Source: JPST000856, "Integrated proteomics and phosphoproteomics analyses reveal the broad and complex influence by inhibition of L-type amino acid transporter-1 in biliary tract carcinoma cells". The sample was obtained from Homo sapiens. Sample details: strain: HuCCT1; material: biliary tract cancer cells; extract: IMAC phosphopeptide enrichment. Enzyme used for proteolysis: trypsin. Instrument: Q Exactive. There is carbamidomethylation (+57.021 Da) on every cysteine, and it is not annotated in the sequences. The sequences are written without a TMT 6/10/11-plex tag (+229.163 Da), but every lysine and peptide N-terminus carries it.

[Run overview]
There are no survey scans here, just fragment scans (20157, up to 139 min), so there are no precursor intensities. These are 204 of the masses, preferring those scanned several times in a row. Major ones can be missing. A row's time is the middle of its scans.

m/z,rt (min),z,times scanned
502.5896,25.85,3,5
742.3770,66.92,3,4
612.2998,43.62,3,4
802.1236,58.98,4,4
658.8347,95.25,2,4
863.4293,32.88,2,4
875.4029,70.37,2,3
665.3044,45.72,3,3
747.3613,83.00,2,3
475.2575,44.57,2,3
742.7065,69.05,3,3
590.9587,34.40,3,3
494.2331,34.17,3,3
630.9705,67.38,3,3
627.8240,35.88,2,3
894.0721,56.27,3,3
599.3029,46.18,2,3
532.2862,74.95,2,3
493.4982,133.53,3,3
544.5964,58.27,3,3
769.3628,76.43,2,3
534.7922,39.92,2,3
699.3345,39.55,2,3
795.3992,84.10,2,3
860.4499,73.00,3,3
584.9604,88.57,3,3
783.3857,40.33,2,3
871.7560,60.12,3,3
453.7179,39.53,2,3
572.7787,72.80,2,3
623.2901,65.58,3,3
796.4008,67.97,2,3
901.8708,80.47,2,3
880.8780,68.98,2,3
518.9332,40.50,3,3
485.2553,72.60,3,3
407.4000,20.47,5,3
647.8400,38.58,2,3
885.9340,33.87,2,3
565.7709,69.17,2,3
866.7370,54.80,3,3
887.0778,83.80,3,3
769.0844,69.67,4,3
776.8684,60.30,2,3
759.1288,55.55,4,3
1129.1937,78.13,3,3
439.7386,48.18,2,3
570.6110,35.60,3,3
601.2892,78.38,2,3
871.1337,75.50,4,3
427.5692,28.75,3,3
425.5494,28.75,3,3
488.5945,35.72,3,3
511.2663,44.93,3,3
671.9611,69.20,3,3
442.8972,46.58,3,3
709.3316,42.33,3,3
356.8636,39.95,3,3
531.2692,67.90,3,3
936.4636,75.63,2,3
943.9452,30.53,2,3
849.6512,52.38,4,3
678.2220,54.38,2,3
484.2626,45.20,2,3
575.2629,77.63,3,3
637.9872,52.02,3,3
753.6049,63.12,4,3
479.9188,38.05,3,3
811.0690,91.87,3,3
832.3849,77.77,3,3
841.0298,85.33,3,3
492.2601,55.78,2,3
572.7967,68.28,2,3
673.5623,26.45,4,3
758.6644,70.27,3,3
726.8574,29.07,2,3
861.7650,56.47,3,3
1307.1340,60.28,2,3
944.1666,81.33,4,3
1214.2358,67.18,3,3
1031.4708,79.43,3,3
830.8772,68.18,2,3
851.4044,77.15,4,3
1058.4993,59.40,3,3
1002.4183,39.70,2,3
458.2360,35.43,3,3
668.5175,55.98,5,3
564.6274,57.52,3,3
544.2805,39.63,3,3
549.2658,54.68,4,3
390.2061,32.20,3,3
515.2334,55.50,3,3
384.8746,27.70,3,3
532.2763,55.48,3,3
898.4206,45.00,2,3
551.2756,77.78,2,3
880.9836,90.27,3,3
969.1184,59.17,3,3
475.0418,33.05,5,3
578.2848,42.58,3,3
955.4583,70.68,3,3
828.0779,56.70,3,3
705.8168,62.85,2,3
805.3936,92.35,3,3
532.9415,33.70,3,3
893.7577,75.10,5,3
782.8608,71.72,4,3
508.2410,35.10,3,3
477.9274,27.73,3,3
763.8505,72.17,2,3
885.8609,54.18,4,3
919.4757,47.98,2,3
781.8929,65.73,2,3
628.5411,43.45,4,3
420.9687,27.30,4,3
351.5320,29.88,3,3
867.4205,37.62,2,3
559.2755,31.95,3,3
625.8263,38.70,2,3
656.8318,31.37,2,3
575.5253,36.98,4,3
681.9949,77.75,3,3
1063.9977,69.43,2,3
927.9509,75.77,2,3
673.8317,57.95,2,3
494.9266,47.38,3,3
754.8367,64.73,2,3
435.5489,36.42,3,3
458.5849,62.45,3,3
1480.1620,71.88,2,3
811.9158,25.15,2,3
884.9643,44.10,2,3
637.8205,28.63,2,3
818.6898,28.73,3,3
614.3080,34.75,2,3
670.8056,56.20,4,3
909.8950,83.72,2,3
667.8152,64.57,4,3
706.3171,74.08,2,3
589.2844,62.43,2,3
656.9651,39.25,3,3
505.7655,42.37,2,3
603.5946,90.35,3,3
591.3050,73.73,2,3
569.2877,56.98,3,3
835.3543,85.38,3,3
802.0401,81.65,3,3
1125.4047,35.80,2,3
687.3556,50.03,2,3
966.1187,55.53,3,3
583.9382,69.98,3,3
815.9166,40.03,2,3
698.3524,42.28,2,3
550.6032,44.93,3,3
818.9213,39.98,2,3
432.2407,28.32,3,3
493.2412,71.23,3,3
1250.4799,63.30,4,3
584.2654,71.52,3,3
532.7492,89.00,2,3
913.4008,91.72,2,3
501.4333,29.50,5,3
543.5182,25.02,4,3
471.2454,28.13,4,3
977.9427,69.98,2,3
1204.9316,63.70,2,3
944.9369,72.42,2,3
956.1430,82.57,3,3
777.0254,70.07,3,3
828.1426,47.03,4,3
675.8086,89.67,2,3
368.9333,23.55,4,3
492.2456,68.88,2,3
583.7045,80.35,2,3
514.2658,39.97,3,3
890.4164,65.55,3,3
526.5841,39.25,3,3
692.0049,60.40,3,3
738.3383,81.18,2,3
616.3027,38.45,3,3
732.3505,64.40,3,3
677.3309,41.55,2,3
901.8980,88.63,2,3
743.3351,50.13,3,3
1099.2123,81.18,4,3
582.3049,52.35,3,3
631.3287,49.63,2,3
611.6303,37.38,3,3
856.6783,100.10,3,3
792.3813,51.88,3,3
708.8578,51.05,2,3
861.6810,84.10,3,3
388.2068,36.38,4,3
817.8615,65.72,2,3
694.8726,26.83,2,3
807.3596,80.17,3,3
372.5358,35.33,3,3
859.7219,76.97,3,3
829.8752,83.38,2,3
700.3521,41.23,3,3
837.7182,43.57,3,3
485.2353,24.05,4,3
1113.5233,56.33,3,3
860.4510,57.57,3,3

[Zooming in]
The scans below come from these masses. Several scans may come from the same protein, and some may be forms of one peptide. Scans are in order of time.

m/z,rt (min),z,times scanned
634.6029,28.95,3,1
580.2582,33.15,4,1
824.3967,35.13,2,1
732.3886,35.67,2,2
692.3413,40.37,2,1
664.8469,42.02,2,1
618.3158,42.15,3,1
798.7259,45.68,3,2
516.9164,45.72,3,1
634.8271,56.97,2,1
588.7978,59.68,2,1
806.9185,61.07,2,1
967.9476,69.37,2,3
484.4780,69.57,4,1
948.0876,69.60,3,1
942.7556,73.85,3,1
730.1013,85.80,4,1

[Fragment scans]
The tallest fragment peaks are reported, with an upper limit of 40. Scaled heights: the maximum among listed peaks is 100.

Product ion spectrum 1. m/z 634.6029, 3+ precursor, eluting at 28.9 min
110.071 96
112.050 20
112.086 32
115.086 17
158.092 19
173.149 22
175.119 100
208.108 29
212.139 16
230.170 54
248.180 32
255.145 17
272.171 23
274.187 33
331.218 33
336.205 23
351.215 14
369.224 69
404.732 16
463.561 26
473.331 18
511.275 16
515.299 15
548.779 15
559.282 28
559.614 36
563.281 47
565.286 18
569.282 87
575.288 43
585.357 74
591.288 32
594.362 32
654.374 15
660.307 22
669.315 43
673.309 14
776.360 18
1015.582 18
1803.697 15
Call: TPSRHSCS[Phospho]GSS[Phospho]PPR (low); alternatively TPSRHS[Phospho]CSGSS[Phospho]PPR (very low); alternatively TPSRHSCSGS[Phospho]S[Phospho]PPR (very low); alternatively TPSRHSCS[Phospho]GS[Phospho]SPPR (very low)
The peaks do not settle the modification site.
Protein: Serine/arginine repetitive matrix protein 2 (SRRM2, Q9UQ35)
Assigned peaks for the leading candidate:
110.071	imm H
112.086	imm R-NH3
158.092	y1-NH3
175.119	y1
230.170	intact tag
255.145	y2-NH3
272.171	y2
331.218	b1
336.205	b4²⁺
351.215	y3-H2O
369.224	y3
404.732	b5²⁺
515.299	b3
565.286	internal-PSRHS
591.288	b9-H3PO4²⁺
654.374	b4-NH3

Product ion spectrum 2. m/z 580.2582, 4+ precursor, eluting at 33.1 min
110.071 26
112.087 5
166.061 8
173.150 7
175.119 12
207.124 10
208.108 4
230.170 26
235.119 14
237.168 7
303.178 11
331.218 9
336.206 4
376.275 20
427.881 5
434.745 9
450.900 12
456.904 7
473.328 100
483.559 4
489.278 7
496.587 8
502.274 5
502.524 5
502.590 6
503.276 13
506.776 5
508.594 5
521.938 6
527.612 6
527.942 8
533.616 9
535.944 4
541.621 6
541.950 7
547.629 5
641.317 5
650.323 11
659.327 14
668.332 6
Call: TPSRQS[Phospho]HSSS[Phospho]S[Phospho]PHPK (very low); alternatively TPSRQS[Phospho]HSS[Phospho]SS[Phospho]PHPK (very low); alternatively TPSRQS[Phospho]HS[Phospho]SSS[Phospho]PHPK (very low)
The peaks do not settle the modification site.
Protein: Serine/arginine repetitive matrix protein 2 (SRRM2, Q9UQ35), if the peptide is right
Assigned peaks for the leading candidate:
110.071	imm H
112.087	imm R-NH3
207.124	internal-PH-CO
230.170	intact tag
235.119	internal-PH
237.168	y2²⁺
331.218	b1
336.206	b4²⁺
376.275	y1
434.745	b6-H3PO4²⁺
473.328	y2
503.276	b7-H3PO4²⁺

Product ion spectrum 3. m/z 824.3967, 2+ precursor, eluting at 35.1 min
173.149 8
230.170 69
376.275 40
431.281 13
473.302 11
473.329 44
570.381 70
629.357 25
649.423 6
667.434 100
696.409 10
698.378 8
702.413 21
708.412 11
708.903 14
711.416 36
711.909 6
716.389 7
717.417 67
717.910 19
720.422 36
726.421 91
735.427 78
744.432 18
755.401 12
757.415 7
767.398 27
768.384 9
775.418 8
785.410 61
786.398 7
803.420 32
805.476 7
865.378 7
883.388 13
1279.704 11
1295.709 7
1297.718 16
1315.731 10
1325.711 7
Call: SRSSS[Phospho]S[Phospho]PPPK (very low); alternatively SRSS[Phospho]SS[Phospho]PPPK (very low); alternatively SRS[Phospho]SSS[Phospho]PPPK (very low)
The peaks do not settle the modification site.
Protein: Serine/arginine repetitive matrix protein 2 (SRRM2, Q9UQ35)
Assigned peaks for the leading candidate:
230.170	intact tag
376.275	y1
473.302	b2
473.329	y2
570.381	y3
629.357	b4-H2O
649.423	y4-H2O
667.434	y4
716.389	b5-H3PO4
883.388	b6-H3PO4

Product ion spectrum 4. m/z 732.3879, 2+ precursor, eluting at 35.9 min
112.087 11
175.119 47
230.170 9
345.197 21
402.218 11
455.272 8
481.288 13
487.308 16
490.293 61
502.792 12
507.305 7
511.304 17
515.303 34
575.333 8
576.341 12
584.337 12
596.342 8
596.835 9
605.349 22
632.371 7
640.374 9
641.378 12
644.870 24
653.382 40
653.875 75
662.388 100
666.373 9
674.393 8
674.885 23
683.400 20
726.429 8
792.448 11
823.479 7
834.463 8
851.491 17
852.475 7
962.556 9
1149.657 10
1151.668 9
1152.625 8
Call: DGLPRTPS[Phospho]RR (high); alternatively DGLPRT[Phospho]PSRR (very low)
The peaks do not settle the modification site.
Protein: Serine/arginine repetitive matrix protein 2 (SRRM2, Q9UQ35)
Assigned peaks for the leading candidate:
112.087	imm R-NH3
175.119	y1
230.170	intact tag
345.197	b1
402.218	b2
487.308	a3
511.304	y9-H3PO4²⁺
515.303	b3
596.342	b9-H3PO4²⁺
683.400	p-H3PO4²⁺
851.491	b6-H2O
852.475	b6-NH3

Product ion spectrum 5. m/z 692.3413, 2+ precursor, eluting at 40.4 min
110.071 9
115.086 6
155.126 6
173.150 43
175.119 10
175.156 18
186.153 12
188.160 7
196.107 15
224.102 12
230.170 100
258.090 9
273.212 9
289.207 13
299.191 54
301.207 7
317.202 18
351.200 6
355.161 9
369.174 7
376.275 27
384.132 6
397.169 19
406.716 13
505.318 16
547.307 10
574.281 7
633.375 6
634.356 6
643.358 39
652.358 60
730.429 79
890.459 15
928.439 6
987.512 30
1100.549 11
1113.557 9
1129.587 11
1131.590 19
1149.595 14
Call: S[Phospho]PCPQEK (very high)
Protein: Serine/arginine repetitive matrix protein 2 (SRRM2, Q9UQ35)
Assigned peaks:
230.170	intact tag
355.161	internal-PQE
369.174	a1
376.275	y1
397.169	b1
505.318	y2
633.375	y3
643.358	p-H3PO4²⁺
730.429	y4
890.459	y5
987.512	y6

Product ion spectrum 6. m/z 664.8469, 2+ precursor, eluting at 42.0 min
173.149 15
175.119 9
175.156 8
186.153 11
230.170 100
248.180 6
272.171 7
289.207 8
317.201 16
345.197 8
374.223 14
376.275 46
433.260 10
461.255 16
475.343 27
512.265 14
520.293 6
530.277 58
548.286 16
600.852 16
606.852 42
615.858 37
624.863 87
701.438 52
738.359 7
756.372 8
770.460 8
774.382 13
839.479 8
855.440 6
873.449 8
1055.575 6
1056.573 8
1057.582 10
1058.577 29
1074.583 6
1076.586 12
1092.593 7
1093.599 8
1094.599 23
Call: SGSS[Phospho]PEVK (very high)
Protein: Serine/arginine repetitive matrix protein 2 (SRRM2, Q9UQ35)
Assigned peaks:
230.170	intact tag
289.207	a1
317.201	b1
374.223	b2
376.275	y1
433.260	a3
461.255	b3
475.343	y2
530.277	b4-H3PO4
615.858	p-H3PO4²⁺
701.438	y4
756.372	b6-H3PO4
770.460	y5-H3PO4
855.440	b7-H3PO4

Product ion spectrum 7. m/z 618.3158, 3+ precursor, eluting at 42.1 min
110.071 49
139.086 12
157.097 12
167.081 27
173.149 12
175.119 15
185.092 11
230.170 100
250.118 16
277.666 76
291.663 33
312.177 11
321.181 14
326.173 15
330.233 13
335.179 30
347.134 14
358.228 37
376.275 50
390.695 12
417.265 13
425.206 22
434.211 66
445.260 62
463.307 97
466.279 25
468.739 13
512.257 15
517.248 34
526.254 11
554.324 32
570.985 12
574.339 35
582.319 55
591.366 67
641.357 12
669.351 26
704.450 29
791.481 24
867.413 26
Call: QSHSES[Phospho]PSLQSK (high); alternatively QSHS[Phospho]ESPSLQSK (very low)
The peaks do not settle the modification site.
Protein: Serine/arginine repetitive matrix protein 2 (SRRM2, Q9UQ35)
Assigned peaks for the leading candidate:
110.071	imm H
157.097	internal-PS-CO
167.081	internal-PS-H2O
185.092	internal-PS
230.170	intact tag
291.663	b3²⁺
326.173	b4-H2O²⁺
330.233	a1
335.179	b4²⁺
358.228	b1
376.275	y1
390.695	b5-H2O²⁺
417.265	a2
434.211	b6-H3PO4²⁺
445.260	b2
463.307	y2
526.254	b8-H3PO4²⁺
554.324	a3
574.339	y3-NH3
582.319	b3
591.366	y3
641.357	a4
669.351	b4
704.450	y4
791.481	y5
867.413	b6-H3PO4

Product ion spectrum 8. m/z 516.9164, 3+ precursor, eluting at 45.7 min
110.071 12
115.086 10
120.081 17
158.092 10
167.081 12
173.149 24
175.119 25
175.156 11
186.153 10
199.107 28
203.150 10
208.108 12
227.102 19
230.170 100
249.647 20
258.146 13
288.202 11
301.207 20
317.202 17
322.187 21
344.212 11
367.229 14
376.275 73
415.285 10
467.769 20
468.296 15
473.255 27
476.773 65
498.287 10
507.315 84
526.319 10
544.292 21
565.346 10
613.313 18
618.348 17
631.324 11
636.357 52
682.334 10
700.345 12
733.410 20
Call: SSS[Phospho]ASSPEMK (low); alternatively SS[Phospho]SASSPEMK (very low); alternatively SSSASS[Phospho]PEMK (very low); alternatively SSSAS[Phospho]SPEMK (very low)
The peaks do not settle the modification site.
Protein: Serine/arginine repetitive matrix protein 2 (SRRM2, Q9UQ35)
Assigned peaks for the leading candidate:
230.170	intact tag
317.202	b1
376.275	y1
473.255	b3-H3PO4
507.315	y2
544.292	b4-H3PO4
618.348	y3-H2O
631.324	b5-H3PO4
636.357	y3
733.410	y4

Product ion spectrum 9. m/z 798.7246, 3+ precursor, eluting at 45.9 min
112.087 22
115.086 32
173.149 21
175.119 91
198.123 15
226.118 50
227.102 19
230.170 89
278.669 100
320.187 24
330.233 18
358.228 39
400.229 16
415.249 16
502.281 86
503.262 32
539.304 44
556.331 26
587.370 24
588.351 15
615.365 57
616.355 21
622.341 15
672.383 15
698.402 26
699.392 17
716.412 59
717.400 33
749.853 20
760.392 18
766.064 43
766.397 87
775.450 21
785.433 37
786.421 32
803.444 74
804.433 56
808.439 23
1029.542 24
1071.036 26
Call: QGSITSPQANEQSVT[Phospho]PQRR at M+1 (high); alternatively QGSITSPQANEQS[Phospho]VTPQRR at M+1 (very low)
The peaks do not settle the modification site.
Protein: Serine/arginine repetitive matrix protein 2 (SRRM2, Q9UQ35)
Assigned peaks for the leading candidate:
112.087	imm R-NH3
175.119	y1
198.123	internal-PQ-CO
226.118	internal-PQ
230.170	intact tag
278.669	y4²⁺
320.187	y5-H3PO4²⁺
330.233	a1
358.228	b1
415.249	b2
502.281	b3
539.304	y4-NH3
556.331	y4
587.370	a4
615.365	b4
698.402	b5-H2O
699.392	b5-NH3
716.412	b5
775.450	a6
785.433	b6-H2O
786.421	b6-NH3
803.444	b6

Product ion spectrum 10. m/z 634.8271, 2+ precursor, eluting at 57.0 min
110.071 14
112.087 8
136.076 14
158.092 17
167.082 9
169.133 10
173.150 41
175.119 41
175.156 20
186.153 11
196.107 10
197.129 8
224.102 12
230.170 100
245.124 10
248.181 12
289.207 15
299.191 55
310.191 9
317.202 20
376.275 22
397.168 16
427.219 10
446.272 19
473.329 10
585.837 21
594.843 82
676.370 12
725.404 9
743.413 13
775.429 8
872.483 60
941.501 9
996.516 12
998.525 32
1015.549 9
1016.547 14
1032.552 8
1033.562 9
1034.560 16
Call: S[Phospho]PVTELASR (very high)
Protein: Serine/arginine repetitive matrix protein 2 (SRRM2, Q9UQ35)
Assigned peaks:
112.087	imm R-NH3
158.092	y1-NH3
175.119	y1
230.170	intact tag
245.124	y2-NH3
397.168	b1
427.219	internal-PVTE
446.272	y4
585.837	p-H3PO4²⁺
725.404	b5-H3PO4
775.429	y7
872.483	y8

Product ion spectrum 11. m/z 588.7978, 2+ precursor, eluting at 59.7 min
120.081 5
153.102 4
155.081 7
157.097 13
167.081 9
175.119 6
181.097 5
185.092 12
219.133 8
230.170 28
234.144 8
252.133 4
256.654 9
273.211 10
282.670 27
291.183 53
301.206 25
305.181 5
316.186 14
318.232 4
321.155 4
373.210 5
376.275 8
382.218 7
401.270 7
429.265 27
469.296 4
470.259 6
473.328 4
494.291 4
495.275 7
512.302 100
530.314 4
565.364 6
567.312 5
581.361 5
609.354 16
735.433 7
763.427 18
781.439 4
Call: AQT[Phospho]PPGPSL (very high)
Protein: Serine/arginine repetitive matrix protein 2 (SRRM2, Q9UQ35)
Assigned peaks:
155.081	internal-PG
157.097	internal-PS-CO
167.081	internal-PS-H2O
185.092	internal-PS
219.133	y2
230.170	intact tag
252.133	internal-PPG
273.211	a1
301.206	b1
316.186	y3
373.210	y4
401.270	a2
429.265	b2
470.259	y5
512.302	b3-H3PO4
567.312	y6
609.354	b4-H3PO4
763.427	b6-H3PO4

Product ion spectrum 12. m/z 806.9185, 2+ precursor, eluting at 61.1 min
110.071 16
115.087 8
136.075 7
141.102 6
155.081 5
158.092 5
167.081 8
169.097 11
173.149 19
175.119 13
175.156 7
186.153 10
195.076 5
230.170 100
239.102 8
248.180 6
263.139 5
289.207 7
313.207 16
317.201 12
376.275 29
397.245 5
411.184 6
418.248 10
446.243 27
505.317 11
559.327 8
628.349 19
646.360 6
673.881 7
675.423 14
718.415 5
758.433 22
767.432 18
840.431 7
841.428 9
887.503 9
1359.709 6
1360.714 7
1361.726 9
Call: SELS[Phospho]PDAVEK (very high)
Protein: Serine/arginine repetitive matrix protein 2 (SRRM2, Q9UQ35)
Assigned peaks:
230.170	intact tag
289.207	a1
317.201	b1
376.275	y1
418.248	a2
446.243	b2
505.317	y2
559.327	b3
628.349	b4-H3PO4
675.423	y4
840.431	b6-H3PO4
887.503	y6

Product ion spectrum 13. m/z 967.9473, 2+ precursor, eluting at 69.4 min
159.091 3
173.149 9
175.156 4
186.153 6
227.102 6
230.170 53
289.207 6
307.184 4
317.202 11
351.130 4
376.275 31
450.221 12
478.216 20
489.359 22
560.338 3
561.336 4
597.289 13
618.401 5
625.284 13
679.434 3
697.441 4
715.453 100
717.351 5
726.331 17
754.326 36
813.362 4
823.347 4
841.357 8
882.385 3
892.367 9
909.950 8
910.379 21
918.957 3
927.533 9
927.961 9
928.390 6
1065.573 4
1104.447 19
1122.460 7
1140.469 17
Call: SCFESS[Phospho]PDPELK at M+1 (moderate); alternatively SCFES[Phospho]SPDPELK at M+1 (very low)
The peaks do not settle the modification site.
Protein: Serine/arginine repetitive matrix protein 2 (SRRM2, Q9UQ35)
Assigned peaks for the leading candidate:
230.170	intact tag
289.207	a1
317.202	b1
376.275	y1
489.359	y2
618.401	y3
697.441	y4-H2O
715.453	y4
927.533	y6

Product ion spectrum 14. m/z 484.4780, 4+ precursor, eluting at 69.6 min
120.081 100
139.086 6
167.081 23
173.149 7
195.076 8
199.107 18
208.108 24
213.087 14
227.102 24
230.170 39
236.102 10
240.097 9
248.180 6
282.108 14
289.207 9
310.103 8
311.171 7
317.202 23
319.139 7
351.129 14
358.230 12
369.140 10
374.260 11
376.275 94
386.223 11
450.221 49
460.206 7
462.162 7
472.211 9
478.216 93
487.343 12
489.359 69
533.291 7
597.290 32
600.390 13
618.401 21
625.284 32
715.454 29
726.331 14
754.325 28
Call: SCFESS[Phospho]PDPELK at M+1 (low); alternatively SCFES[Phospho]SPDPELK at M+1 (very low)
The peaks do not settle the modification site.
Protein: Serine/arginine repetitive matrix protein 2 (SRRM2, Q9UQ35)
Assigned peaks for the leading candidate:
120.081	imm F
230.170	intact tag
289.207	a1
317.202	b1
358.230	y4²⁺
376.275	y1
489.359	y2
600.390	y3-H2O
618.401	y3
715.454	y4

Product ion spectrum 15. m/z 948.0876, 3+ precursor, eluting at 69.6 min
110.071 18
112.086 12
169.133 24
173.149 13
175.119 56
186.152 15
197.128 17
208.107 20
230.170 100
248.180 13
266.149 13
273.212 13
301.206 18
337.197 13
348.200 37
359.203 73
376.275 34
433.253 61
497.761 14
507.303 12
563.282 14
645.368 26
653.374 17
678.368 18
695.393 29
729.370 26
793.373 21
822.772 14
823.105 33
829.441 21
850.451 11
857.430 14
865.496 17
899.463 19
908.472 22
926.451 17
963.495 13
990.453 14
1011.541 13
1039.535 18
Call: AGM[Oxidation]S[Phospho]SNQSISS[Phospho]PVLDAVPRT[Phospho]PSR (very low); alternatively AGM[Oxidation]SS[Phospho]NQSISS[Phospho]PVLDAVPRT[Phospho]PSR (very low); alternatively AGM[Oxidation]S[Phospho]SNQSIS[Phospho]SPVLDAVPRT[Phospho]PSR (very low); alternatively AGM[Oxidation]SSNQS[Phospho]ISS[Phospho]PVLDAVPRT[Phospho]PSR (very low)
The peaks do not settle the modification site.
Protein: Serine/arginine repetitive matrix protein 2 (SRRM2, Q9UQ35), if the peptide is right
Assigned peaks for the leading candidate:
112.086	imm R-NH3
175.119	y1
230.170	intact tag
273.212	a1
301.206	b1
348.200	y6-H3PO4²⁺
359.203	y3
433.253	y8-H3PO4²⁺
645.368	y12-H3PO4²⁺
695.393	y6-H3PO4
793.373	y6
865.496	y8-H3PO4
990.453	b8-H3PO4

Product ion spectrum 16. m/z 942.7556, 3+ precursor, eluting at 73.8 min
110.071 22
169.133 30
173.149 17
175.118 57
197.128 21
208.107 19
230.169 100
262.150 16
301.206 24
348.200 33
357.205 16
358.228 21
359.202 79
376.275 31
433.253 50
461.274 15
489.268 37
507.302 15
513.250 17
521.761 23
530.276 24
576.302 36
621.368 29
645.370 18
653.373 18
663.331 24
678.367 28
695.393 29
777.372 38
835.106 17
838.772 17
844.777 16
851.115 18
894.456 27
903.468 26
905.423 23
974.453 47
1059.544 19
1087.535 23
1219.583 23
Call: AGMSSNQS[Phospho]ISS[Phospho]PVLDAVPRT[Phospho]PSR (low); alternatively AGMSSNQSIS[Phospho]S[Phospho]PVLDAVPRT[Phospho]PSR (very low); alternatively AGMSSNQS[Phospho]IS[Phospho]SPVLDAVPRT[Phospho]PSR (very low)
The peaks do not settle the modification site.
Protein: Serine/arginine repetitive matrix protein 2 (SRRM2, Q9UQ35)
Assigned peaks for the leading candidate:
169.133	internal-PV-CO
175.118	y1
197.128	internal-PV
230.169	intact tag
262.150	y2
301.206	b1
348.200	y6-H3PO4²⁺
358.228	b2
359.202	y3
433.253	y8-H3PO4²⁺
461.274	a3
489.268	b3
576.302	b4
645.370	y12-H3PO4²⁺
663.331	b5
695.393	y6-H3PO4
777.372	b6
905.423	b7
974.453	b8-H3PO4
1087.535	b9-H3PO4

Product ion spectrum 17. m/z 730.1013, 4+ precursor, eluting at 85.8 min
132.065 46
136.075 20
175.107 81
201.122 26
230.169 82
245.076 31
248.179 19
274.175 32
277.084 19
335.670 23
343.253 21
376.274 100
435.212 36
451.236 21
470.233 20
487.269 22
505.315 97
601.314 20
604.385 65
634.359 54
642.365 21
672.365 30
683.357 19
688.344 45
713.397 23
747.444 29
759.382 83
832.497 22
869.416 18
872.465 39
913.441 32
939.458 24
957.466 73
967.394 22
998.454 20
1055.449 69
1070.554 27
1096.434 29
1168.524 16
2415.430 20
Call: EQNSALPTSS[Phospho]QDEELM[Oxidation]EVVEK (low); alternatively EQNSALPTS[Phospho]SQDEELM[Oxidation]EVVEK (low); alternatively EQNSALPT[Phospho]SSQDEELM[Oxidation]EVVEK (very low)
The peaks do not settle the modification site.
Protein: Serine/arginine repetitive matrix protein 2 (SRRM2, Q9UQ35)
Assigned peaks for the leading candidate:
230.169	intact tag
376.274	y1
487.269	b2
505.315	y2
601.314	b3
604.385	y3
688.344	b4
759.382	b5
832.497	y5
872.465	b6
1070.554	b8

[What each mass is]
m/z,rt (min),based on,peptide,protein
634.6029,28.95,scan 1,TPSRHSCS[Phospho]GSS[Phospho]PPR (site uncertain),SRRM2
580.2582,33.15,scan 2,TPSRQS[Phospho]HSSS[Phospho]S[Phospho]PHPK (only a guess),"SRRM2, if the peptide is right"
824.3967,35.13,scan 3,SRSSS[Phospho]S[Phospho]PPPK (site uncertain),SRRM2
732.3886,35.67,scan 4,DGLPRTPS[Phospho]RR (site uncertain),SRRM2
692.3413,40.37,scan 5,S[Phospho]PCPQEK,SRRM2
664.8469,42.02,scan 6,SGSS[Phospho]PEVK,SRRM2
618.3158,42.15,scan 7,QSHSES[Phospho]PSLQSK (site uncertain),SRRM2
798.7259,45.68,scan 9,QGSITSPQANEQSVT[Phospho]PQRR at M+1 (site uncertain),SRRM2
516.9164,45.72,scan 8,SSS[Phospho]ASSPEMK (site uncertain),SRRM2
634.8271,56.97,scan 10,S[Phospho]PVTELASR,SRRM2
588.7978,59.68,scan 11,AQT[Phospho]PPGPSL,SRRM2
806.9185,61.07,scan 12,SELS[Phospho]PDAVEK,SRRM2
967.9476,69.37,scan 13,SCFESS[Phospho]PDPELK at M+1 (site uncertain),SRRM2
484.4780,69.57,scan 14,SCFESS[Phospho]PDPELK at M+1 (site uncertain),SRRM2
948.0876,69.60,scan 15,AGM[Oxidation]S[Phospho]SNQSISS[Phospho]PVLDAVPRT[Phospho]PSR (only a guess),"SRRM2, if the peptide is right"
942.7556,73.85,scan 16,AGMSSNQS[Phospho]ISS[Phospho]PVLDAVPRT[Phospho]PSR (site uncertain),SRRM2
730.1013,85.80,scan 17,EQNSALPTSS[Phospho]QDEELM[Oxidation]EVVEK (site uncertain),SRRM2

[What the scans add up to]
- Scans 1, 3, 4, 5, 6, 7, 8, 9, 10, 11, 12, 13, 14, 16 and 17: 14 peptides of Serine/arginine repetitive matrix protein 2 (SRRM2, Q9UQ35). These scans cover residues 815-824, 852-882, 885-898, 1001-1009, 1014-1020, 1078-1089, 1103-1111, 1224-1244, 1384-1416, 1419-1438 and 1598-1605 of its 2752 residues. Scans 2 and 15 may belong here too.